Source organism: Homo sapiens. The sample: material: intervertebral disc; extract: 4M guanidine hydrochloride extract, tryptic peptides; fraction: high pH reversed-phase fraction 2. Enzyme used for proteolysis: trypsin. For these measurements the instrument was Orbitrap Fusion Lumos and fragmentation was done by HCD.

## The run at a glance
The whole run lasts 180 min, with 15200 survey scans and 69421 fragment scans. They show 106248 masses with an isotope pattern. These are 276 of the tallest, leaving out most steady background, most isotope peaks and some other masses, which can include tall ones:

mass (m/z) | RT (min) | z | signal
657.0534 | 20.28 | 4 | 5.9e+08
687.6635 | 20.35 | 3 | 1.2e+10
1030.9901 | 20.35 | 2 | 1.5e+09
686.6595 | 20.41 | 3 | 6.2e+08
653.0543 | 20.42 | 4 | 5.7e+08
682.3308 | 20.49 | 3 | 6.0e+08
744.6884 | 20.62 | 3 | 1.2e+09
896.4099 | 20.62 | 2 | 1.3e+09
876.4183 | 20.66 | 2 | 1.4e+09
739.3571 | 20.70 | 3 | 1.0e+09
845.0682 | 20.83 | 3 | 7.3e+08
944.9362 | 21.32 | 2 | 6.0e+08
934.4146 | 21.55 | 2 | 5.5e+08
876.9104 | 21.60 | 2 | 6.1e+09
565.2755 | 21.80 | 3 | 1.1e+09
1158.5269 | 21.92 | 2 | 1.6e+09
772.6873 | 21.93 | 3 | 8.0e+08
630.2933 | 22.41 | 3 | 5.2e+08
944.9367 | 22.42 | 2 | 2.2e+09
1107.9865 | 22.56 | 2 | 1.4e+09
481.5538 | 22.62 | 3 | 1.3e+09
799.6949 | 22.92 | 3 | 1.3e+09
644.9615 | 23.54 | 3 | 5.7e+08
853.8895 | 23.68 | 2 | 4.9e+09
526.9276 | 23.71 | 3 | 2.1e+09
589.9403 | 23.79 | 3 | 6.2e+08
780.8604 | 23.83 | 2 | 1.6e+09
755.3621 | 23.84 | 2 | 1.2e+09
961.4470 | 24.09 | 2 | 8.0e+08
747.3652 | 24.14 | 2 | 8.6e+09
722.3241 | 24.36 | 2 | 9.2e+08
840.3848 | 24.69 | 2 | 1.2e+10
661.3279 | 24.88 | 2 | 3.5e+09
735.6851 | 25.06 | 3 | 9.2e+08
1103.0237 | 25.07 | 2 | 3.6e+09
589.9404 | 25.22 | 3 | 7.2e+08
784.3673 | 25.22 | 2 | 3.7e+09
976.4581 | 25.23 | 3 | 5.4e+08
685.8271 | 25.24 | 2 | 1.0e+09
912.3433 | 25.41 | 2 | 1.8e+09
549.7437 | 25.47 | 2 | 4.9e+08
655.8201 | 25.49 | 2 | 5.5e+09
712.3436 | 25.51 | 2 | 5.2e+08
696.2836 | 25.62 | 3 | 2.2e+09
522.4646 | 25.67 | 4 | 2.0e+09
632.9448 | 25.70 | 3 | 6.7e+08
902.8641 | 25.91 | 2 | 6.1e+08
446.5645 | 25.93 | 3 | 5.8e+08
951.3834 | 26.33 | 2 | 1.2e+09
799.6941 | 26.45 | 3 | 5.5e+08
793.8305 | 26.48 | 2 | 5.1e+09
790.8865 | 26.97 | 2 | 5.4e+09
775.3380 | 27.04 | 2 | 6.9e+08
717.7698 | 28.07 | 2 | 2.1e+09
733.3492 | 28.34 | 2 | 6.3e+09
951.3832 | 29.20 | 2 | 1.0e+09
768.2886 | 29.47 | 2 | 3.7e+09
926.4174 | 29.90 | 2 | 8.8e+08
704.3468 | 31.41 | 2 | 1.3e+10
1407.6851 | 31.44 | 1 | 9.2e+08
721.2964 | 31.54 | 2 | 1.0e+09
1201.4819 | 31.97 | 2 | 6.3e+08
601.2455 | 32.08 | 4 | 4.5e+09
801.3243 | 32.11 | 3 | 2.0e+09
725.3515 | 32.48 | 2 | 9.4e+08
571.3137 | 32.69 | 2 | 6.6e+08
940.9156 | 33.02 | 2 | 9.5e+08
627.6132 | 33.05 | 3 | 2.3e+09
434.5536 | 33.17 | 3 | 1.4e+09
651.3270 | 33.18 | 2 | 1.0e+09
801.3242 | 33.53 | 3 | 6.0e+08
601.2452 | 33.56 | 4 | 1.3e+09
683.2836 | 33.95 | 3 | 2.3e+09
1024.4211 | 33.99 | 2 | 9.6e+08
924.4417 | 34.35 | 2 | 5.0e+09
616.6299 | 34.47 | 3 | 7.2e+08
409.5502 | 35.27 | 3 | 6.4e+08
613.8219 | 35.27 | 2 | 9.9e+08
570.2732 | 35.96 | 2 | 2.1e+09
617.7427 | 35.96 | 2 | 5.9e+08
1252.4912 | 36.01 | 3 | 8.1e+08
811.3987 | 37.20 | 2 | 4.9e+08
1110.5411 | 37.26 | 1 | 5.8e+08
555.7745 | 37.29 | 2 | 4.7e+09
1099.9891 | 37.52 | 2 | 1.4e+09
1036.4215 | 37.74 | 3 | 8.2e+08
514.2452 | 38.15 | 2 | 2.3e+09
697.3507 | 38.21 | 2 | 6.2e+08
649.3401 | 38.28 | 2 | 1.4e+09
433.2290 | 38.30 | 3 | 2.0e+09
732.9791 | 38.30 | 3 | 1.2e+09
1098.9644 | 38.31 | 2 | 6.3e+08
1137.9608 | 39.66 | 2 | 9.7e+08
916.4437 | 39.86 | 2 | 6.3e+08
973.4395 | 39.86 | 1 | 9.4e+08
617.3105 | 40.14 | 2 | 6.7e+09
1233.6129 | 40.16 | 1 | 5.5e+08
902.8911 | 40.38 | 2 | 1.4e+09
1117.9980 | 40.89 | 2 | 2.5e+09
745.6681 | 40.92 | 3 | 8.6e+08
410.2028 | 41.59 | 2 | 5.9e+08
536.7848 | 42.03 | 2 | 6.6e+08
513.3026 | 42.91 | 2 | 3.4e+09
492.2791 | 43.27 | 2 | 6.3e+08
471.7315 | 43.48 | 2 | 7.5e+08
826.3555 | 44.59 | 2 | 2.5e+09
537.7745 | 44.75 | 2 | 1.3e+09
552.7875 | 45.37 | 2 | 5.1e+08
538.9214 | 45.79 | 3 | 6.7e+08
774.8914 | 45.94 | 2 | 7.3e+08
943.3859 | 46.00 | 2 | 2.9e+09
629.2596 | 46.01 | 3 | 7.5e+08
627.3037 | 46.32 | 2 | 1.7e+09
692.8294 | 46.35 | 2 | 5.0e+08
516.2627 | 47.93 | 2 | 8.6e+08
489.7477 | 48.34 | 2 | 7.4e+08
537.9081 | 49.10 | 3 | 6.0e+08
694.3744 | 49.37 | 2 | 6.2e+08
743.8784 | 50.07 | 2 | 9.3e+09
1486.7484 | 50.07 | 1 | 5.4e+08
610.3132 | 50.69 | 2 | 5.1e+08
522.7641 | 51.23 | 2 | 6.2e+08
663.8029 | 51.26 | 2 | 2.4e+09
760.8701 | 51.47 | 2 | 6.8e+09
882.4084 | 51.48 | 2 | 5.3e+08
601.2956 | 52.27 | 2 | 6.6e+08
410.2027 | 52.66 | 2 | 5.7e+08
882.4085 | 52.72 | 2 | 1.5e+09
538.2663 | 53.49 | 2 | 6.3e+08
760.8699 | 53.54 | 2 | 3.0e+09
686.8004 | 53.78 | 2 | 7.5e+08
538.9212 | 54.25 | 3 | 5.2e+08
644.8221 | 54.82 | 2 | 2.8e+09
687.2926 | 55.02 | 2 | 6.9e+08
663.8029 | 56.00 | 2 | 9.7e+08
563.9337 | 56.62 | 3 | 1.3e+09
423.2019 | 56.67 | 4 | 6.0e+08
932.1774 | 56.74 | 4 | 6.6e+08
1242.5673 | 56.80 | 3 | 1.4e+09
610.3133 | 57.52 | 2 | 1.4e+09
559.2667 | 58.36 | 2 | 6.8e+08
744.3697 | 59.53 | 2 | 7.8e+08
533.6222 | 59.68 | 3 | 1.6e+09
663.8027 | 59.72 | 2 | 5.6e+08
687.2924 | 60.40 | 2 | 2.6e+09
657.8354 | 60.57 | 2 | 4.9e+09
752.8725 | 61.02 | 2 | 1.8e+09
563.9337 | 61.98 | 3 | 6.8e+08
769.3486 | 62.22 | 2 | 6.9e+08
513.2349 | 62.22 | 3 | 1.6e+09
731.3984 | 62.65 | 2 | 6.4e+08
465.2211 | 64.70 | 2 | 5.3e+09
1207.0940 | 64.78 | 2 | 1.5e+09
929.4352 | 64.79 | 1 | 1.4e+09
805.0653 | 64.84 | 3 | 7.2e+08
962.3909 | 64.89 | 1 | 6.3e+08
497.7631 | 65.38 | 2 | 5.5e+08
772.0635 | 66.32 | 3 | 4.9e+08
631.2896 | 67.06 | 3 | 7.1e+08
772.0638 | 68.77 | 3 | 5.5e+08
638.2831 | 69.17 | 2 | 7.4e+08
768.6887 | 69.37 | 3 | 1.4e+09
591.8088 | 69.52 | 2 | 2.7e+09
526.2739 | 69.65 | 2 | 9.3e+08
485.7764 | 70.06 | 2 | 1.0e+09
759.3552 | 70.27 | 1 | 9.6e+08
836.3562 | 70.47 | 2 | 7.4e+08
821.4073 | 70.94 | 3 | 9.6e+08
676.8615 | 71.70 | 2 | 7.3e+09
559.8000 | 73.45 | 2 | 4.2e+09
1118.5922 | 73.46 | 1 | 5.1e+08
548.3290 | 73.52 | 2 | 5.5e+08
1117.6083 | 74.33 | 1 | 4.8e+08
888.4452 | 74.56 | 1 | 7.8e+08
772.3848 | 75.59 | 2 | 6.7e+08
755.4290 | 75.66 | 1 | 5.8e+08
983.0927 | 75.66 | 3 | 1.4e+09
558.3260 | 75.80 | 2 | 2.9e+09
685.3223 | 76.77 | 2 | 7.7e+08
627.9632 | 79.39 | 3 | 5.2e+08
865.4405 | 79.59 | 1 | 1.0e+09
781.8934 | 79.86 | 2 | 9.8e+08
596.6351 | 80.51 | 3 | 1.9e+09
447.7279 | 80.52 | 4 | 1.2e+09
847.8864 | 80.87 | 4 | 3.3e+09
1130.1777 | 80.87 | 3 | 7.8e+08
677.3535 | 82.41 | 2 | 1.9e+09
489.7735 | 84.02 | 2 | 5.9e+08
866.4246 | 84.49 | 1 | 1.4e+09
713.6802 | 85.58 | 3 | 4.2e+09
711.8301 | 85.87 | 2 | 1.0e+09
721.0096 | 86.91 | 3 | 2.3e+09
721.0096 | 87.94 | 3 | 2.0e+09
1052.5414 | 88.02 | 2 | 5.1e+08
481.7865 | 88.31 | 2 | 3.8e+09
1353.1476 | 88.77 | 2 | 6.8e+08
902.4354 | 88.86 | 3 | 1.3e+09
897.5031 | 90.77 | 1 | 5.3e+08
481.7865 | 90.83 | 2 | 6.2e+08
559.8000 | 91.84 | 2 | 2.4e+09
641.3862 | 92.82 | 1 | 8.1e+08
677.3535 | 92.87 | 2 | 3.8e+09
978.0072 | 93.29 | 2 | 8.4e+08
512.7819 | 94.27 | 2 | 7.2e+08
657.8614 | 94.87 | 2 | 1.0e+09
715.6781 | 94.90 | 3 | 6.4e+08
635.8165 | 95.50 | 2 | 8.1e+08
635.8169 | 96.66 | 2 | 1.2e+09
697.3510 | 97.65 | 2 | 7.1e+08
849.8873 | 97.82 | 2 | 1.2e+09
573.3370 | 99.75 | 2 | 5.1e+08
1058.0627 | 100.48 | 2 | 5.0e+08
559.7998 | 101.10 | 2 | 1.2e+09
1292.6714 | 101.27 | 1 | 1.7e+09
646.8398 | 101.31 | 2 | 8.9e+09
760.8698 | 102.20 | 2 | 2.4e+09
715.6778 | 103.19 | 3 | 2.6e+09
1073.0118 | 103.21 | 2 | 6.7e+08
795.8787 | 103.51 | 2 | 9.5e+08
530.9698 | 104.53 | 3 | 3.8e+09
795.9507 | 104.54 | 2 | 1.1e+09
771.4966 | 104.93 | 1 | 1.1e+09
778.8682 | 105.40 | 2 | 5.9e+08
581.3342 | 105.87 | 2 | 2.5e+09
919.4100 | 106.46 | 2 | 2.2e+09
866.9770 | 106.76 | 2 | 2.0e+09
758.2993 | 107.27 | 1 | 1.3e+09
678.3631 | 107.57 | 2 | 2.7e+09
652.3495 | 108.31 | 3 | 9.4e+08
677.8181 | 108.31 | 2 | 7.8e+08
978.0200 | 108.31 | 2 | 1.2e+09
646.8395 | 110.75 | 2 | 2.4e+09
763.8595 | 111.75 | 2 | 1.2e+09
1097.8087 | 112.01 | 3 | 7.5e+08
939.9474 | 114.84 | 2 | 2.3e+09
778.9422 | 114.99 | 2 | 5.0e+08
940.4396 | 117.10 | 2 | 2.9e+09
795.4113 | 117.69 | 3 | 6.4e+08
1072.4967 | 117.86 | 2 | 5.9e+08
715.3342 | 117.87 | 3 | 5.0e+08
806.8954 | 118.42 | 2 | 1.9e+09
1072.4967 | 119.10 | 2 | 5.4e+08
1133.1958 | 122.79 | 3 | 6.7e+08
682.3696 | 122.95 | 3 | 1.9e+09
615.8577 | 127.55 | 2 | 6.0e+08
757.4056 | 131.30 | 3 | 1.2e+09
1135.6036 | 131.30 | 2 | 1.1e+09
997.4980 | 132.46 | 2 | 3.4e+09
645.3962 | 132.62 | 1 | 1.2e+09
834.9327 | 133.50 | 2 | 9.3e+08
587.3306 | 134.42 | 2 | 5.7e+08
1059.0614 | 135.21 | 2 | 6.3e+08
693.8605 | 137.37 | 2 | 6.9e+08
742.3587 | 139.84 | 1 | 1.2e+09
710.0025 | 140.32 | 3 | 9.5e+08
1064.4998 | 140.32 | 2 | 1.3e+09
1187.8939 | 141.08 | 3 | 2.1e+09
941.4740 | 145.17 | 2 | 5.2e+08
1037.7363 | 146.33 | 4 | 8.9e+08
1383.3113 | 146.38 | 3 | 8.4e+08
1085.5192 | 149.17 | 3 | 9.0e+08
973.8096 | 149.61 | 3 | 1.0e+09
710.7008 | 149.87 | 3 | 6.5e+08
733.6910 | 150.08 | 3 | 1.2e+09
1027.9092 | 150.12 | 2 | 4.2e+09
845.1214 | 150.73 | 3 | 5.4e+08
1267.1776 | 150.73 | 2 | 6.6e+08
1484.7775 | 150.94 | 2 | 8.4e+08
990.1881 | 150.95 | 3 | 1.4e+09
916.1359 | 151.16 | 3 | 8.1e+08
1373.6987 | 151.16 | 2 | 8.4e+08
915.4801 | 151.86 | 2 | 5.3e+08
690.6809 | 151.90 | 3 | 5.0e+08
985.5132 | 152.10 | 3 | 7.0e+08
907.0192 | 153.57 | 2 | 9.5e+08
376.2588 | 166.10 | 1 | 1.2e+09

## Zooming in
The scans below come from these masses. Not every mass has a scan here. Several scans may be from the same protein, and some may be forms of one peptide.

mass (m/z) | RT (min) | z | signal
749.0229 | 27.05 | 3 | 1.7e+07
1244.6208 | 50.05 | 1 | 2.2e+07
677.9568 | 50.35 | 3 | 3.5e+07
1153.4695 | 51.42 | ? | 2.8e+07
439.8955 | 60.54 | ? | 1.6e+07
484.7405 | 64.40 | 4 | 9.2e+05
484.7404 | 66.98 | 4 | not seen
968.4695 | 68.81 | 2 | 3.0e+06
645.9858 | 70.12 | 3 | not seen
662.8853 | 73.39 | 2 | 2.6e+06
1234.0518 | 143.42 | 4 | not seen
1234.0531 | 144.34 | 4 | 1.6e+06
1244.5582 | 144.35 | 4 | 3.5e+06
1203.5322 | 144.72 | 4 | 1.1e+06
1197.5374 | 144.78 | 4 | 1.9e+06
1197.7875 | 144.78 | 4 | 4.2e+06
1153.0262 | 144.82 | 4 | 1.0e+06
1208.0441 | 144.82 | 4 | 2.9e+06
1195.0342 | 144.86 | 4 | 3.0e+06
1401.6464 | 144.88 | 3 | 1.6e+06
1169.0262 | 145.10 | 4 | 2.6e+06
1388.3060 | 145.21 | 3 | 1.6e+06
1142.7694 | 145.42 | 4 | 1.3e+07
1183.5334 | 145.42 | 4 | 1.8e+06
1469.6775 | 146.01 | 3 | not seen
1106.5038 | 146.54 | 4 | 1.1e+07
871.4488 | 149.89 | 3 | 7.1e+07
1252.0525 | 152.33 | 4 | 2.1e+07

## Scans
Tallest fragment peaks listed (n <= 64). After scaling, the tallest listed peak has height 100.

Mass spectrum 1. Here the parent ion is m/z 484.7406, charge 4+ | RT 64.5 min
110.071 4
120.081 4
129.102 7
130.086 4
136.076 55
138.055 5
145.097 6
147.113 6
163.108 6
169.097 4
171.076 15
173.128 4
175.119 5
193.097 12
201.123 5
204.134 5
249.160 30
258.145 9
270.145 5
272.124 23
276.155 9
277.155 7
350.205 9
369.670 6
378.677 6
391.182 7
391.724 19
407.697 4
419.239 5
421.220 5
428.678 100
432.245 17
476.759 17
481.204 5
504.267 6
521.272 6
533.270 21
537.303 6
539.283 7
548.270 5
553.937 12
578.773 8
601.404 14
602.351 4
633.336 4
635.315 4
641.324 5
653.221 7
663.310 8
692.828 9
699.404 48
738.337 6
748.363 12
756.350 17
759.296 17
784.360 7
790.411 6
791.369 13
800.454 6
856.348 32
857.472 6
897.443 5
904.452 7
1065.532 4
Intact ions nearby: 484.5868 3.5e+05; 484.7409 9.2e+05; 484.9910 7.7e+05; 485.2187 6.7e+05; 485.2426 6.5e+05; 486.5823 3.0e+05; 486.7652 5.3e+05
Fragment assignments:
Imm-Y: 136.076
a2: 249.160
y6: 756.350
y13^3+: 553.937
y2: 276.155
y2-H2O: 258.145
y3: 391.182
b2: 277.155
y1-H2O: 129.102
y4: 504.267
y6^2+: 378.677
y6-H2O: 738.337
y6-H2O^2+: 369.670
y1: 147.113
internal-DHID: 481.204
y5: 641.324
Imm-H: 110.071
y1-NH3: 130.086
Top hit: YLYLRN[Deamidated]N[Deamidated]QIDHIDEK
Estimated probability: 50%
Next best: YLYLRNN[Deamidated]Q[Deamidated]IDHIDEK (prob. 20%); YLYLRN[Deamidated]NQ[Deamidated]IDHIDEK (prob. 20%)
The doubt is over which residue is modified.

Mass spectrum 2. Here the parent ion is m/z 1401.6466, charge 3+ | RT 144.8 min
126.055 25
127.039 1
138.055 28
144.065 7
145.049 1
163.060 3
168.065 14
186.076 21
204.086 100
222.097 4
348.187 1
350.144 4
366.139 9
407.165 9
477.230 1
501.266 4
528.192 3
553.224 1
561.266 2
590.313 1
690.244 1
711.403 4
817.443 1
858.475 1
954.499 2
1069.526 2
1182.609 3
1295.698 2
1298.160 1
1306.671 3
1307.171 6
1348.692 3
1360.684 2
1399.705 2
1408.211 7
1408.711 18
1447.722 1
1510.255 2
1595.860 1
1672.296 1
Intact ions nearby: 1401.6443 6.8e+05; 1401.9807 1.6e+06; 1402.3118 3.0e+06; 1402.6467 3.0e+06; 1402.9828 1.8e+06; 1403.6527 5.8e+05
Fragment assignments:
oxonium HexNAc: 204.086
oxonium HexNAc fragment: 138.055
oxonium HexNAc-H2O: 186.076
Y1^2+ iso1: 1408.711
oxonium HexNAc-2H2O: 168.065
oxonium HexHexNAc: 366.139
oxonium HexNAc fragment: 144.065
Y1^2+: 1408.211
Y0^2+ iso1: 1307.171
oxonium Hex2HexNAc: 528.192
Y0^2+: 1306.671
y10: 1182.609
y8: 954.499
y9: 1069.526
y11: 1295.698
b5: 561.266
y4: 477.230
y3: 348.187
y5: 590.313
y7: 817.443
Top hit: AFENVTDLQWLILDHNLLENSK, glycosylated (about 1591 Da of glycan, composition uncertain)
Estimated probability: 90%

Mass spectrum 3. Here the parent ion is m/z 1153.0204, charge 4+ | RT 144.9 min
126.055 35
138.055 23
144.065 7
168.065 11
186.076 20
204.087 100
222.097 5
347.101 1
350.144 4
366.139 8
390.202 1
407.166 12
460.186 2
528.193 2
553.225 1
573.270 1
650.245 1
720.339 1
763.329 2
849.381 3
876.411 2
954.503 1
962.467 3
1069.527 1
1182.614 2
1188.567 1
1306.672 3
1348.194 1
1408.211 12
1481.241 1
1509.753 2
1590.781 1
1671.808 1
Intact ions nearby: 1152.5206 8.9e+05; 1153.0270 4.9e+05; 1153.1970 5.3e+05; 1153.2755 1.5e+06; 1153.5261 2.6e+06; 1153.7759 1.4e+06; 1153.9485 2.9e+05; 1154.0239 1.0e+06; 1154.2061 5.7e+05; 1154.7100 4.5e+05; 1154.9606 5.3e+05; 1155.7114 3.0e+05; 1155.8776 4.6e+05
Fragment assignments: no ion series assigned
Top hit: not identified

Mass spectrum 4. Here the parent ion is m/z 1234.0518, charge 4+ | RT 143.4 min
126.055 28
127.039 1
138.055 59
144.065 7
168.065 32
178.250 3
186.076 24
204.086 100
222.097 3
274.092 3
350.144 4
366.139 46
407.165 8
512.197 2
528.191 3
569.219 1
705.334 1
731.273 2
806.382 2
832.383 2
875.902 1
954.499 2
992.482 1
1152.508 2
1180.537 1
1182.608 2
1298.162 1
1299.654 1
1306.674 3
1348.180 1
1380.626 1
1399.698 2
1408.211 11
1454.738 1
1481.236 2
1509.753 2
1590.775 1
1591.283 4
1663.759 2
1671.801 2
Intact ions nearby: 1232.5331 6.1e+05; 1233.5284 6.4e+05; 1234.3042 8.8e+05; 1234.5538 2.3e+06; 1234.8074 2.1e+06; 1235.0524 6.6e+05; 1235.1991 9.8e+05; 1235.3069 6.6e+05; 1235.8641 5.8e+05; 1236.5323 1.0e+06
Fragment assignments: no ion series assigned
Top hit: unidentified

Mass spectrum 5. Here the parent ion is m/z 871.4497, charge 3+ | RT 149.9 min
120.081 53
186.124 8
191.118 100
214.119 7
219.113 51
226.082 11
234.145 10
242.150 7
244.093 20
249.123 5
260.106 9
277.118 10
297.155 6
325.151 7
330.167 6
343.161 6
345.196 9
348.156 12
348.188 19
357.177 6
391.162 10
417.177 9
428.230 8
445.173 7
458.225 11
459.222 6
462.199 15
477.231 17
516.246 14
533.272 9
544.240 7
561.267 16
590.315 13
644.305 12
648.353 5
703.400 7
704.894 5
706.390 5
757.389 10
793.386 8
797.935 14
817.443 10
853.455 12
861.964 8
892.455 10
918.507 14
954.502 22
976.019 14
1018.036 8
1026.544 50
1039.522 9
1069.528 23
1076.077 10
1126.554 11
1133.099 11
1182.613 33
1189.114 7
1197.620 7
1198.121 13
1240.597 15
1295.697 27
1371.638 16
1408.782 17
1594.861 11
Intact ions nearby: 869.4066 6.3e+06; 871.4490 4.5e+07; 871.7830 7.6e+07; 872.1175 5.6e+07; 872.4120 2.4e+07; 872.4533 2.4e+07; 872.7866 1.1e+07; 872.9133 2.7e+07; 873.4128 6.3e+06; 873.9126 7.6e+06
Fragment assignments:
a2: 191.118
Imm-F: 120.081
b2: 219.113
y17^2+: 1026.544
y10: 1182.613
y11: 1295.697
y9: 1069.528
y8: 954.502
internal-EN: 244.093
y3: 348.188
y4: 477.231
y12: 1408.782
b5: 561.267
b4: 462.199
y16^2+: 976.019
y15^2+: 918.507
y13^2+: 797.935
y20^2+ iso1: 1198.121
y5: 590.315
b3: 348.156
y14-NH3^2+: 853.455
b6-H2O: 644.305
internal-TDLQ: 458.225
y13: 1594.861
internal-EN-H2O: 226.082
internal-FE: 277.118
y7: 817.443
internal-FEN: 391.162
y18^2+: 1076.077
y2: 234.145
a5: 533.272
internal-NV-CO: 186.124
y17-NH3^2+: 1018.036
internal-LQW: 428.230
y14^2+: 861.964
internal-LQ: 242.150
y20-NH3^2+: 1189.114
internal-ENV-H2O: 325.151
y6: 703.400
b5-NH3: 544.240
y20^2+: 1197.620
b4-NH3: 445.173
internal-NV: 214.119
internal-ENV: 343.161
internal-TDL: 330.167
internal-DLQ: 357.177
y4-H2O: 459.222
internal-FE-CO: 249.123
y12^2+: 704.894
y11^2+: 648.353
Top hit: AFENVTDLQWLILDHNLLENSK
Estimated probability: 99%

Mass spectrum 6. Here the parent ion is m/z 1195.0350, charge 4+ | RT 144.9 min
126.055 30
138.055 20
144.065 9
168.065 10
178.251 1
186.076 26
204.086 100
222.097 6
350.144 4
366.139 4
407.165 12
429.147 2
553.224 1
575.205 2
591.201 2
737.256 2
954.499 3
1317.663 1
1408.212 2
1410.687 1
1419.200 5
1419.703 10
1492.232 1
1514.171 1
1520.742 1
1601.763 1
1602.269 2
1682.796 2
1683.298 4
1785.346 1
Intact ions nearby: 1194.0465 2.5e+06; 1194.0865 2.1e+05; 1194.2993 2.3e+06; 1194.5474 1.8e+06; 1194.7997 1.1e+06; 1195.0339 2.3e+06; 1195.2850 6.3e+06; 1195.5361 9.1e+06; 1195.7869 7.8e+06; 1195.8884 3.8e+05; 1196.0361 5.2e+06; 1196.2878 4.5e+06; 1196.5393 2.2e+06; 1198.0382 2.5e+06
Fragment assignments: no ion series assigned
Top hit: unidentified

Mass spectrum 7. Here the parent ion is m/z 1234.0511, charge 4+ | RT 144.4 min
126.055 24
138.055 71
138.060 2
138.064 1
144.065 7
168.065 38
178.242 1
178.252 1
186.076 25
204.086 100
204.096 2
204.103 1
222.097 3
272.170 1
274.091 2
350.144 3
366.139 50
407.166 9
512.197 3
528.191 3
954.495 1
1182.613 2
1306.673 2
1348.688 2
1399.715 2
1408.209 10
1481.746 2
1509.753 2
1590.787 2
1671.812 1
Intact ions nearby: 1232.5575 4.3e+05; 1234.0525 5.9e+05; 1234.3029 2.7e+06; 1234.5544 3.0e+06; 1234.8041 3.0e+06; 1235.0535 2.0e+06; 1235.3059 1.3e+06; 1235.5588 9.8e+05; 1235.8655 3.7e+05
Fragment assignments: no ion series assigned
Top hit: no peptide assigned

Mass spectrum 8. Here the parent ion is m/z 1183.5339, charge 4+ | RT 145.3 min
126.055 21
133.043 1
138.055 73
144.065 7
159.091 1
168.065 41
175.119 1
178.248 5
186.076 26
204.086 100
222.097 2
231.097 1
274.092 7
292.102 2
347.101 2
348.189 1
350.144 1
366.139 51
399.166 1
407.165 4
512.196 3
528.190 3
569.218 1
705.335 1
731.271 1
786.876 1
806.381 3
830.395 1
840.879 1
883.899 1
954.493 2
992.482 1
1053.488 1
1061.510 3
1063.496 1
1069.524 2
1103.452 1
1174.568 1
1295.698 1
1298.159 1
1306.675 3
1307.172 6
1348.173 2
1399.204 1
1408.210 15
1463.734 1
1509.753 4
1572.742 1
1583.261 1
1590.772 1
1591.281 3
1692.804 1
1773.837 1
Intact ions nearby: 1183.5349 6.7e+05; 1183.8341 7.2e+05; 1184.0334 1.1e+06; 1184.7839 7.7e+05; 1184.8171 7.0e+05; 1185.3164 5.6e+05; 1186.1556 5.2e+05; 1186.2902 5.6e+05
Fragment assignments: no ion series assigned
Top hit: no peptide assigned

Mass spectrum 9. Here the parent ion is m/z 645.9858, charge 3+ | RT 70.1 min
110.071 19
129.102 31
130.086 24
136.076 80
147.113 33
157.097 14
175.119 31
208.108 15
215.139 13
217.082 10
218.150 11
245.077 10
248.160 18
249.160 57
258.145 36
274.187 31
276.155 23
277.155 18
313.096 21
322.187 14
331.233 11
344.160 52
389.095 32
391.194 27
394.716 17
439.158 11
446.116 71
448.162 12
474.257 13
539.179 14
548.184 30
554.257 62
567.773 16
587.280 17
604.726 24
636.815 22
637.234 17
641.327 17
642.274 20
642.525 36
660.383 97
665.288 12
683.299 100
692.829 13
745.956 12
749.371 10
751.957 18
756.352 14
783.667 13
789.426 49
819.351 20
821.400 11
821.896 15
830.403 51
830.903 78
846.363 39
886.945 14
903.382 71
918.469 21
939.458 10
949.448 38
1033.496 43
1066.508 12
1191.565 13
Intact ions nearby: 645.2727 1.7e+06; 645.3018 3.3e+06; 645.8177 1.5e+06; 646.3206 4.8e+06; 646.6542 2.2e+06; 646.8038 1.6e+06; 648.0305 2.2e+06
Fragment assignments:
Imm-Y: 136.076
b13^2+: 830.903
a2: 249.160
y13^2+: 830.403
y2-H2O: 258.145
y1: 147.113
y1-H2O: 129.102
y1-NH3: 130.086
y2: 276.155
Imm-H: 110.071
b2: 277.155
y5: 641.327
b13-H2O^2+: 821.896
y14^2+: 886.945
y6: 756.352
y13-H2O^2+: 821.400
b7: 939.458
Top hit: YLYLRN[Deamidated]N[Deamidated]QIDHIDEK
Estimated probability: 90%

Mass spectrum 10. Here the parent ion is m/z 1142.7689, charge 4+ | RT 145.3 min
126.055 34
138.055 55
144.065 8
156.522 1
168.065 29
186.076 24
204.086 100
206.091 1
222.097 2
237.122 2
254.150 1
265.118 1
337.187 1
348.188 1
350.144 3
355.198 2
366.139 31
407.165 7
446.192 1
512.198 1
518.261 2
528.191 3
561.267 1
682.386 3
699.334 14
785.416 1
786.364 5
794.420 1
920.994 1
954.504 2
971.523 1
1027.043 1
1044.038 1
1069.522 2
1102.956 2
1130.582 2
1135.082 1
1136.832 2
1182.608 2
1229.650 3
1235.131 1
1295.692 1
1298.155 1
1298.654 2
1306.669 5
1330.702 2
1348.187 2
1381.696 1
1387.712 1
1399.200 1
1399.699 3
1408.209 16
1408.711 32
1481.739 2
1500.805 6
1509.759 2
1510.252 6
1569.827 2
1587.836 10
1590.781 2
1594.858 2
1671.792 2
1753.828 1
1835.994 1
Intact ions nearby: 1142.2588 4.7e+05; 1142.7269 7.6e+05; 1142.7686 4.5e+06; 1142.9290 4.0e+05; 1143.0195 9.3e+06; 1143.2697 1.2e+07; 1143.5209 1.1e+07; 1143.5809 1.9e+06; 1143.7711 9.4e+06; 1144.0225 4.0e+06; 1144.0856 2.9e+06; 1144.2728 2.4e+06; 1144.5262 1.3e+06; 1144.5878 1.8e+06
Fragment assignments:
oxonium HexNAc: 204.086
oxonium HexNAc fragment: 138.055
Y1^2+ iso1: 1408.711
oxonium HexHexNAc: 366.139
oxonium HexNAc-2H2O: 168.065
oxonium HexNAc-H2O: 186.076
Y1^2+: 1408.209
oxonium HexNAc fragment: 144.065
Y2^2+ iso1: 1510.252
Y0^2+: 1306.669
oxonium Hex2HexNAc: 528.191
y10: 1182.608
y8: 954.504
Y2^2+: 1509.759
y9: 1069.522
Y3^2+: 1590.781
y13: 1594.858
Y4^2+: 1671.792
b5: 561.267
y11: 1295.692
y3: 348.188
oxonium HexHexNAcFuc: 512.198
y15: 1835.994
Top hit: AFENVTDLQWLILDHNLLENSK with an N-glycan of about 1956 Da, composition not settled
Estimated probability: 90%

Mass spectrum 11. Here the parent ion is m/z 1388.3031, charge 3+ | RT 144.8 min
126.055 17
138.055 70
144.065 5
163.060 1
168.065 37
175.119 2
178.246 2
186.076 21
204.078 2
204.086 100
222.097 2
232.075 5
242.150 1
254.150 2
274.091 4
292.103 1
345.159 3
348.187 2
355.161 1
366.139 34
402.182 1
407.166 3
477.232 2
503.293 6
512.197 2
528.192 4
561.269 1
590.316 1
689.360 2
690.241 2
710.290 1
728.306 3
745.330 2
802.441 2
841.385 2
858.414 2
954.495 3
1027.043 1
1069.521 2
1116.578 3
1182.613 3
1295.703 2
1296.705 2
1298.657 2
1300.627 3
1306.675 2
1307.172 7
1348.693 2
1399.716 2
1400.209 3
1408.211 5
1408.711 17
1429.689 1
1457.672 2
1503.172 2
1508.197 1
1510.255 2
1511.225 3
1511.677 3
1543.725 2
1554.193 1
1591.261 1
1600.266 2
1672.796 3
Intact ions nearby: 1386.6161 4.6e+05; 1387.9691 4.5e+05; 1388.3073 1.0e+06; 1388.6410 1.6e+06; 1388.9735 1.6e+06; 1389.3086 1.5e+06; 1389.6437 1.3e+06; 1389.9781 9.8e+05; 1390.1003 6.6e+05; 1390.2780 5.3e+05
Fragment assignments:
oxonium HexNAc: 204.086
oxonium HexNAc fragment: 138.055
oxonium HexNAc-2H2O: 168.065
oxonium HexHexNAc: 366.139
oxonium HexNAc-H2O: 186.076
oxonium HexNAc fragment: 144.065
Y1^2+: 1408.211
oxonium Hex2HexNAc: 528.192
y8: 954.495
b11-NH3: 1300.627
y10: 1182.613
oxonium HexHexNAcFuc: 512.197
y3: 348.187
Y0^2+: 1306.675
y11 iso1: 1296.705
y11: 1295.703
y9: 1069.521
y4: 477.232
y5: 590.316
internal-LQ: 242.150
b5: 561.269
Top hit: AFENVTDLQWLILDHNLLENSK carrying about 1550 Da of N-glycan of unsettled composition, taking the precursor as the M+1 isotope peak
Estimated probability: 90%

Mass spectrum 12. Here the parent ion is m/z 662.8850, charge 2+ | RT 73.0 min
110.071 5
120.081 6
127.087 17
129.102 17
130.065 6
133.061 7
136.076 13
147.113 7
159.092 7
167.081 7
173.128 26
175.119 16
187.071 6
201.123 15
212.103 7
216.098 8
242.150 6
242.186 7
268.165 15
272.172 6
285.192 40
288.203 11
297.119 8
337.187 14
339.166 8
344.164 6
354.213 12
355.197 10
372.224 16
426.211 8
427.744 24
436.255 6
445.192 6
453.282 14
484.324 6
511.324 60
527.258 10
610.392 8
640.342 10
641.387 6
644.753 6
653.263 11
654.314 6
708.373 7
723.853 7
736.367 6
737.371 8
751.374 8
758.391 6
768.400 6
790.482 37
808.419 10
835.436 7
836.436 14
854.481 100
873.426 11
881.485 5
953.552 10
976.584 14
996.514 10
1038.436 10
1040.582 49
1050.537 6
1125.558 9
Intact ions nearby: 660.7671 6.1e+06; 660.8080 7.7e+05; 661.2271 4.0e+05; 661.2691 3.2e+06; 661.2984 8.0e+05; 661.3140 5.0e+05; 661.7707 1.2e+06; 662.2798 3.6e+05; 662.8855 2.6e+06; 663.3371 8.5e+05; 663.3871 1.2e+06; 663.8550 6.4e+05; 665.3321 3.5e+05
Fragment assignments:
y8: 854.481
y5: 511.324
y10: 1040.582
b2: 285.192
y8-CH4SO: 790.482
y8^2+: 427.744
y1-H2O: 129.102
b3: 372.224
b2-NH3: 268.165
b4-H2O: 453.282
y10-CH4SO: 976.584
b3-H2O: 354.213
b3-NH3: 355.197
y9: 953.552
y6: 610.392
y1: 147.113
y2-H2O: 242.186
internal-VPM[Oxidation]: 344.164
Top hit: LK[Carbamyl]SVPM[Oxidation]VPPGIK
Estimated probability: 90%

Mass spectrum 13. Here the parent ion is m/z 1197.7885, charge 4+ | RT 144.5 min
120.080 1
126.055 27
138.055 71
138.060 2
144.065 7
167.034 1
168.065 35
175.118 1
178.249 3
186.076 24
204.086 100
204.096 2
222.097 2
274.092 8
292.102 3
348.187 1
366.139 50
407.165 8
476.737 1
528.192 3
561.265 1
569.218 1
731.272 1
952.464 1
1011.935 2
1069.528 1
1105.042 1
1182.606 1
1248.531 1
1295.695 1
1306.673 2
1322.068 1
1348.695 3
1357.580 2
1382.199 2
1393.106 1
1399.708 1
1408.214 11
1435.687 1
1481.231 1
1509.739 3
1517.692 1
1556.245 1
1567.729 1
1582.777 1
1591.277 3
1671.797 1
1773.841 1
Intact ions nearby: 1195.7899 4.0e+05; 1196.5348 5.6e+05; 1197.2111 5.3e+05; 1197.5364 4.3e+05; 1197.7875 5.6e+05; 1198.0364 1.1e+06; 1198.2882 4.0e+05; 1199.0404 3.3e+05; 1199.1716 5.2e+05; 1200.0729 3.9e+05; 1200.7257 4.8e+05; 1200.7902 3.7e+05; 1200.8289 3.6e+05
Fragment assignments:
oxonium HexNAc: 204.086
oxonium HexNAc fragment: 138.055
oxonium HexHexNAc: 366.139
oxonium HexNAc-2H2O: 168.065
oxonium HexNAc-H2O: 186.076
Y1^2+: 1408.214
oxonium HexNAc fragment: 144.065
Y2^2+: 1509.739
oxonium Hex2HexNAc: 528.192
Y0^2+: 1306.673
Y1+Fuc^2+: 1481.231
Imm-F: 120.080
y10: 1182.606
y9: 1069.528
Y4^2+: 1671.797
y3: 348.187
b5: 561.265
Y2+Fuc^2+: 1582.777
y11: 1295.695
Top hit: AFENVTDLQWLILDHNLLENSK with an N-glycan of about 2175 Da, composition not settled, taking the precursor as the M+1 isotope peak
Estimated probability: 90%

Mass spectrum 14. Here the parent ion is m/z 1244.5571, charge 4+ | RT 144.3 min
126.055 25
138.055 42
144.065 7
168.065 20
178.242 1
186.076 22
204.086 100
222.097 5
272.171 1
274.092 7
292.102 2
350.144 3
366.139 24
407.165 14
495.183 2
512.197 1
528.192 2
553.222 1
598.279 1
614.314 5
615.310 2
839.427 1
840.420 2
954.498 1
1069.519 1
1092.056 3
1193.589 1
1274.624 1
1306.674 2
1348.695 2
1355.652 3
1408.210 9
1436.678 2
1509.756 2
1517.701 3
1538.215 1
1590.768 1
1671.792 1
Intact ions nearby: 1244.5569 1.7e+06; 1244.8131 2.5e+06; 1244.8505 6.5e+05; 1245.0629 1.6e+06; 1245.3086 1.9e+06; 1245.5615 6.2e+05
Fragment assignments: no ion series assigned
Top hit: no peptide assigned

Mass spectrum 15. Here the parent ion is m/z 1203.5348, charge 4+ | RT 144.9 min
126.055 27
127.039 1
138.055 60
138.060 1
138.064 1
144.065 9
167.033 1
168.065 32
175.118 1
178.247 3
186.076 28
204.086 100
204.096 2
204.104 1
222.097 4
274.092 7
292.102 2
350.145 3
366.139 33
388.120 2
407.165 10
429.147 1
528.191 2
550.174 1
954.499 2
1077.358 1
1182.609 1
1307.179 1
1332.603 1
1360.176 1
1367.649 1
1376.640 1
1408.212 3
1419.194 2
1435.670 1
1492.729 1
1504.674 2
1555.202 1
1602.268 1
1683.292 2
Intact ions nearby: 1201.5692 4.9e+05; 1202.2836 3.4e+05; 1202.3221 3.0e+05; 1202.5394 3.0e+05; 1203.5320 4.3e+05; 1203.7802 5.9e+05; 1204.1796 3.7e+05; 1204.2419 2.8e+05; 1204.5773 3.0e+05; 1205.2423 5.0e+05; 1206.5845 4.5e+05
Fragment assignments: no ion series assigned
Top hit: no confident match

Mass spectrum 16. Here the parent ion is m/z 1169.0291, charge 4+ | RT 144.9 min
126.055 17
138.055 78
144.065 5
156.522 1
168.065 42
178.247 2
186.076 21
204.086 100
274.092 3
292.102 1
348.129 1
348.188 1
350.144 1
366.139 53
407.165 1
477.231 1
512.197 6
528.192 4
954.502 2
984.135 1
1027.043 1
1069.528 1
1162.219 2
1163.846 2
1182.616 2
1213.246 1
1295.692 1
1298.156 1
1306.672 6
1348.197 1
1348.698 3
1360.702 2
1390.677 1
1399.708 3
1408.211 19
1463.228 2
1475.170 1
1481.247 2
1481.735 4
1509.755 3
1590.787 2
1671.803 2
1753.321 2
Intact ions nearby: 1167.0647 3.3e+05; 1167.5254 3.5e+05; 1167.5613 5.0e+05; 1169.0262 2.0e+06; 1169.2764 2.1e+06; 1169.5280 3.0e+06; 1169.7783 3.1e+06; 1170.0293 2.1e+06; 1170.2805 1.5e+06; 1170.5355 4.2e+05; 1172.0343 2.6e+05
Fragment assignments:
oxonium HexNAc: 204.086
oxonium HexNAc fragment: 138.055
oxonium HexHexNAc: 366.139
oxonium HexNAc-2H2O: 168.065
oxonium HexNAc-H2O: 186.076
Y1^2+: 1408.211
Y0^2+: 1306.672
oxonium HexHexNAcFuc: 512.197
oxonium HexNAc fragment: 144.065
oxonium Hex2HexNAc: 528.192
Y1+Fuc^2+ iso1: 1481.735
Y2^2+: 1509.755
oxonium NeuAc-H2O: 274.092
y10: 1182.616
Y4^2+: 1671.803
Y3^2+: 1590.787
Y1+Fuc^2+: 1481.247
y8: 954.502
y11: 1295.692
y9: 1069.528
y4: 477.231
y3: 348.188
oxonium NeuAc: 292.102
Top hit: AFEN[Glycan:HexNAc4Hex5Fuc1NeuAc1]VTDLQWLILDHNLLENSK at M+1
Estimated probability: 90%

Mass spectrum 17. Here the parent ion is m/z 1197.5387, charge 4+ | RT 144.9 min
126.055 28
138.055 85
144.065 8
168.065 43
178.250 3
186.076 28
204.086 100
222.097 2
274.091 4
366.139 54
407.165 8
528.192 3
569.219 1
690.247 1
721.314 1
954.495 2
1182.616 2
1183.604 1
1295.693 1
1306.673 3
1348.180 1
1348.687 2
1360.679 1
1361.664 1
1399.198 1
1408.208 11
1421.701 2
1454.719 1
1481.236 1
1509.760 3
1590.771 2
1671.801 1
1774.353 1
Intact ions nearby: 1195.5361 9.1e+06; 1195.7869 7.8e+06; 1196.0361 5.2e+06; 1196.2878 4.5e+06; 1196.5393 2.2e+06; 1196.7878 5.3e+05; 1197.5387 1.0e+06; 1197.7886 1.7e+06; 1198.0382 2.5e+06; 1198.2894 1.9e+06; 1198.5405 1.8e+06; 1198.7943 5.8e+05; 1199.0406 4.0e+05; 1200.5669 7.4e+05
Fragment assignments: no ion series assigned
Top hit: not identified

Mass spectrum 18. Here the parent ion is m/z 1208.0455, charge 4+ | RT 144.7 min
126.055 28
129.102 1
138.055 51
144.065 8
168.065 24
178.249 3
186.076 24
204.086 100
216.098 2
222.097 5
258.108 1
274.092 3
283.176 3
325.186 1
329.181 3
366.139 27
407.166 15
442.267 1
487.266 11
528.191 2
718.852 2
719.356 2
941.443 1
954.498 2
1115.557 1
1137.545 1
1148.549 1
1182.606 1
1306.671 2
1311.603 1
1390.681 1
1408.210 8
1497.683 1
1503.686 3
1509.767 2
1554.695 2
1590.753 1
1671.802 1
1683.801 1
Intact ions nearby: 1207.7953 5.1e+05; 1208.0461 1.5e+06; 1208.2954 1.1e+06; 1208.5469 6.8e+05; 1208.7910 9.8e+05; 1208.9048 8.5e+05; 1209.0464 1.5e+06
Fragment assignments: no ion series assigned
Top hit: unidentified

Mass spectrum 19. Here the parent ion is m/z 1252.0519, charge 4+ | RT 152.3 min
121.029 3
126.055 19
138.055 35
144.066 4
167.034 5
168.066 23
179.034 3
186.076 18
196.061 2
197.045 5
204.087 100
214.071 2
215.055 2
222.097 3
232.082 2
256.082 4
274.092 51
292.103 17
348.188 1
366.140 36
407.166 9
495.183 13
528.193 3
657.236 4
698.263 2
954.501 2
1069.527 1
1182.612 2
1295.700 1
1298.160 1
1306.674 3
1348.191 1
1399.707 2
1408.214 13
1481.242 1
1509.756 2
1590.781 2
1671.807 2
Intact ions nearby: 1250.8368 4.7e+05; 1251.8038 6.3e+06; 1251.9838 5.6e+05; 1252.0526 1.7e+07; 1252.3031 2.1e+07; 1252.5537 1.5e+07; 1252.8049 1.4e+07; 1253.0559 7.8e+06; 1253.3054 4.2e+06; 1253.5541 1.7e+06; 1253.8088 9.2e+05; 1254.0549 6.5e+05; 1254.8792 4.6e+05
Fragment assignments:
oxonium HexNAc: 204.087
oxonium NeuAc-H2O: 274.092
oxonium HexHexNAc: 366.140
oxonium HexNAc fragment: 138.055
oxonium HexNAc-2H2O: 168.066
oxonium HexNAc-H2O: 186.076
oxonium NeuAc: 292.103
Y1^2+: 1408.214
oxonium HexNAc fragment: 144.066
oxonium HexHexNAcNeuAc: 657.236
oxonium Hex2HexNAc: 528.193
Y0^2+: 1306.674
Y2^2+: 1509.756
y10: 1182.612
Y4^2+: 1671.807
Y3^2+: 1590.781
y8: 954.501
Y1+Fuc^2+: 1481.242
y9: 1069.527
y11: 1295.700
y3: 348.188
Top hit: AFEN[Glycan:HexNAc5Hex4Fuc1NeuAc2]VTDLQWLILDHNLLENSK at M+1
Estimated probability: 90%

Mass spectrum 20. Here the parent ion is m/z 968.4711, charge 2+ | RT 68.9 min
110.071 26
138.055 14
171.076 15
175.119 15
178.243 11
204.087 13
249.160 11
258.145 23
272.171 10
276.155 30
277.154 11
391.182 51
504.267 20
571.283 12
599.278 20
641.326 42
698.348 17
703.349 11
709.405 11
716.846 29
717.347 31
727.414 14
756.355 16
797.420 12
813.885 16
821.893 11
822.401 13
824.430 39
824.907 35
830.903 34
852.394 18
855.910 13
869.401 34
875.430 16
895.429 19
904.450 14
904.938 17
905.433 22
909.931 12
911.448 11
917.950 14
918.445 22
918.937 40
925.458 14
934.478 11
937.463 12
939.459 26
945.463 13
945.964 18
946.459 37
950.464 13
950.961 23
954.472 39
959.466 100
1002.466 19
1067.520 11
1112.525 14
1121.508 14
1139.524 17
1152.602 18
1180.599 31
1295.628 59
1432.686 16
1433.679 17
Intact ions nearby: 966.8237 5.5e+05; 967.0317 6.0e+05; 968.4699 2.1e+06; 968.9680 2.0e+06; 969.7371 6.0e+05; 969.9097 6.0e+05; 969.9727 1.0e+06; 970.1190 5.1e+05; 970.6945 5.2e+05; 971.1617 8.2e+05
The same neutral mass as scan 9, at another charge. Shared peaks include that scan's b2, b7, b13^2+, y2, y5 and y6.
Fragment assignments:
parent-H2O^2+: 959.466
b10: 1295.628
y3: 391.182
y5: 641.326
b6: 824.430
b13^2+: 830.903
b11^2+ iso1: 717.347
b9: 1180.599
y2: 276.155
b11^2+: 716.846
Imm-H: 110.071
b7: 939.459
y2-H2O: 258.145
y4: 504.267
b14^2+: 895.429
a9: 1152.602
b11 iso1: 1433.679
b11: 1432.686
y6: 756.355
y9: 1112.525
b13-H2O^2+ iso1: 822.401
b5: 709.405
b2: 277.154
b13-H2O^2+: 821.893
a2: 249.160
b8: 1067.520
Top hit: YLYLRN[Deamidated]N[Deamidated]QIDHIDEK
Estimated probability: 95%

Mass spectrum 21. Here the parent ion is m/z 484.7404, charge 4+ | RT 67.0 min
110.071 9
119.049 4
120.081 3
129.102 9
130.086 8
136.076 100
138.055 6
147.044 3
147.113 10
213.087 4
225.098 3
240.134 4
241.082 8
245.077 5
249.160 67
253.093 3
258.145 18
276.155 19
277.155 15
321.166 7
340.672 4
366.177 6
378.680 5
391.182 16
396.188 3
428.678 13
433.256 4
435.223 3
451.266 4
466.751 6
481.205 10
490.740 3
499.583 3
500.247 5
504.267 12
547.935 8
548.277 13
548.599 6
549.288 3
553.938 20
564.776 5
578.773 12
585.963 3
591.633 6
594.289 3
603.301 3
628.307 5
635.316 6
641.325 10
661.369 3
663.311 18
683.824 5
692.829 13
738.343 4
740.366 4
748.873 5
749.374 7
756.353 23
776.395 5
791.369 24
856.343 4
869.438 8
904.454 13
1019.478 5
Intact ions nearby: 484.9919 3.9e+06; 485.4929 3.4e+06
The same neutral mass as scan 9, in a different charge state, but 3 min earlier. Recurring here: that scan's b2, y1, y2, y5 and y6.
Fragment assignments:
Imm-Y: 136.076
a2: 249.160
y6: 756.353
y13^3+: 553.938
y2: 276.155
y2-H2O: 258.145
y3: 391.182
b2: 277.155
y4: 504.267
y1: 147.113
y5: 641.325
internal-DHID: 481.205
Imm-H: 110.071
y1-H2O: 129.102
y7: 869.438
y1-NH3: 130.086
y12^2+ iso1: 749.374
y5^2+: 321.166
internal-IDH: 366.177
y14^3+: 591.633
internal-DE: 245.077
y6^2+: 378.680
internal-LRN[Deamidated]N[Deamidated]: 500.247
y12^2+: 748.873
internal-YLR: 433.256
y6-H2O: 738.343
internal-DH-CO: 225.098
y12^3+: 499.583
y7^2+: 435.223
y8-NH3^2+: 490.740
internal-DH: 253.093
Top hit: YLYLRN[Deamidated]N[Deamidated]QIDHIDEK
Estimated probability: 55%
Next best: YLYLRN[Deamidated]NQ[Deamidated]IDHIDEK (prob. 20%); YLYLRNN[Deamidated]Q[Deamidated]IDHIDEK (prob. 20%)
The doubt is over which residue is modified.

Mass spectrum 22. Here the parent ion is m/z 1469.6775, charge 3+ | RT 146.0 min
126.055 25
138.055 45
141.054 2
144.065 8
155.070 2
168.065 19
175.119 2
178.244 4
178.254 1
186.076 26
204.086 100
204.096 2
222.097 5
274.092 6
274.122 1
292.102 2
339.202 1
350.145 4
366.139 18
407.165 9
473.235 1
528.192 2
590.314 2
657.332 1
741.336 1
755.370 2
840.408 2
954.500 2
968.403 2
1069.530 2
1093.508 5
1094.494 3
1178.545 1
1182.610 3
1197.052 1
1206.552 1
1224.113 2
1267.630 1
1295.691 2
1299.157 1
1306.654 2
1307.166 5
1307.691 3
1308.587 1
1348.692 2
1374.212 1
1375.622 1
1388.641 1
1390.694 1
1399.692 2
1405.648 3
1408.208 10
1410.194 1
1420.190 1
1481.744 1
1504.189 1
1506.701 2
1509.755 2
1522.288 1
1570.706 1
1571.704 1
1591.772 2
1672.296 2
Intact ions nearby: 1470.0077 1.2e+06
Fragment assignments:
oxonium HexNAc: 204.086
oxonium HexNAc fragment: 138.055
oxonium HexNAc-H2O: 186.076
oxonium HexNAc-2H2O: 168.065
oxonium HexHexNAc: 366.139
Y1^2+: 1408.208
oxonium HexNAc fragment: 144.065
oxonium NeuAc-H2O: 274.092
y10: 1182.610
oxonium Hex2HexNAc: 528.192
oxonium NeuAc: 292.102
y8: 954.500
y9: 1069.530
y11: 1295.691
Y2^2+: 1509.755
y5: 590.314
Top hit: AFEN[Glycan:HexNAc5Hex3NeuAc1]VTDLQWLILDHNLLENSK at M+2
Estimated probability: 90%

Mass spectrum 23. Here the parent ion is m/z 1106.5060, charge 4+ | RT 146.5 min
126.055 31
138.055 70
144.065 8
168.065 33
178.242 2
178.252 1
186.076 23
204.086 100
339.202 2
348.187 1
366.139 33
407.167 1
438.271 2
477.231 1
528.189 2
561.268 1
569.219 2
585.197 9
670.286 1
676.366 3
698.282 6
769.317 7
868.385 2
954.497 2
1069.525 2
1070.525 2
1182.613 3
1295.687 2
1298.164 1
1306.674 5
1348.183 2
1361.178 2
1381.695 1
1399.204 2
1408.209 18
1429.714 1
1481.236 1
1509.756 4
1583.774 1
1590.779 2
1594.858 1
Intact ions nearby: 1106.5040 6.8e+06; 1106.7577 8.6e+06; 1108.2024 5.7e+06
Fragment assignments:
oxonium HexNAc: 204.086
oxonium HexNAc fragment: 138.055
oxonium HexNAc-2H2O: 168.065
oxonium HexHexNAc: 366.139
oxonium HexNAc-H2O: 186.076
Y1^2+: 1408.209
oxonium HexNAc fragment: 144.065
Y0^2+: 1306.674
Y2^2+: 1509.756
y10: 1182.613
y8: 954.497
y11: 1295.687
oxonium Hex2HexNAc: 528.189
y9 iso1: 1070.525
y9: 1069.525
Y3^2+: 1590.779
y4: 477.231
y3: 348.187
b5: 561.268
Y1+Fuc^2+: 1481.236
y13: 1594.858
Top hit: AFEN[Glycan:HexNAc5Hex4Fuc1]VTDLQWLILDHNLLENSK at M+1
Estimated probability: 90%

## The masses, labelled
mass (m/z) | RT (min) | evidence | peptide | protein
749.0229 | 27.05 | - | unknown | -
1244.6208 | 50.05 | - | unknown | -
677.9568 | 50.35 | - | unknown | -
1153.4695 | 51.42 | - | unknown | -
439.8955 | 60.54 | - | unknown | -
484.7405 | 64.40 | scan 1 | YLYLRN[Deamidated]N[Deamidated]QIDHIDEK (site uncertain) | LUM
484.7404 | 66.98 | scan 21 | YLYLRN[Deamidated]N[Deamidated]QIDHIDEK (site uncertain) | LUM
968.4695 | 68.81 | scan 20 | YLYLRN[Deamidated]N[Deamidated]QIDHIDEK | LUM
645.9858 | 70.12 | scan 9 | YLYLRN[Deamidated]N[Deamidated]QIDHIDEK | LUM
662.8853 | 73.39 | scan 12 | LK[Carbamyl]SVPM[Oxidation]VPPGIK | LUM
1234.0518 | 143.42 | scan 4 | unknown | -
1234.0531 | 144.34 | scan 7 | unknown | -
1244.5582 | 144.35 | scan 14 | unknown | -
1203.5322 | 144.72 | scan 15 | unknown | -
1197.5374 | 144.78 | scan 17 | unknown | -
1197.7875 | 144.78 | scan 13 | AFENVTDLQWLILDHNLLENSK, glycosylated (about 2175 Da of glycan, composition uncertain), taking the precursor as the M+1 isotope peak | LUM
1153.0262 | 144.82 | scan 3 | unknown | -
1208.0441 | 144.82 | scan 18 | unknown | -
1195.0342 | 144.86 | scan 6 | unknown | -
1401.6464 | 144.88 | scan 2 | AFENVTDLQWLILDHNLLENSK plus an N-glycan near 1591 Da; its composition is open | LUM
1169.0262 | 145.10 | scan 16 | AFEN[Glycan:HexNAc4Hex5Fuc1NeuAc1]VTDLQWLILDHNLLENSK at M+1 | LUM
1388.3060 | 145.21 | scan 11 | AFENVTDLQWLILDHNLLENSK carrying about 1550 Da of N-glycan of unsettled composition, taking the precursor as the M+1 isotope peak | LUM
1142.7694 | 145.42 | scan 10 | AFENVTDLQWLILDHNLLENSK plus an N-glycan near 1956 Da; its composition is open | LUM
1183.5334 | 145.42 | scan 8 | unknown | -
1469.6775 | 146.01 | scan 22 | AFEN[Glycan:HexNAc5Hex3NeuAc1]VTDLQWLILDHNLLENSK at M+2 | LUM
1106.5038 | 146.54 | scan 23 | AFEN[Glycan:HexNAc5Hex4Fuc1]VTDLQWLILDHNLLENSK at M+1 | LUM
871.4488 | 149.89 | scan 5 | AFENVTDLQWLILDHNLLENSK | LUM
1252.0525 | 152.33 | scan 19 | AFEN[Glycan:HexNAc5Hex4Fuc1NeuAc2]VTDLQWLILDHNLLENSK at M+1 | LUM

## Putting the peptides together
- Scans 1, 2, 5, 9, 10, 11, 12, 13, 16, 19, 20, 21, 22 and 23: 3 peptides of Lumican (LUM, P51884). These scans cover residues 58-106 of its 338 residues.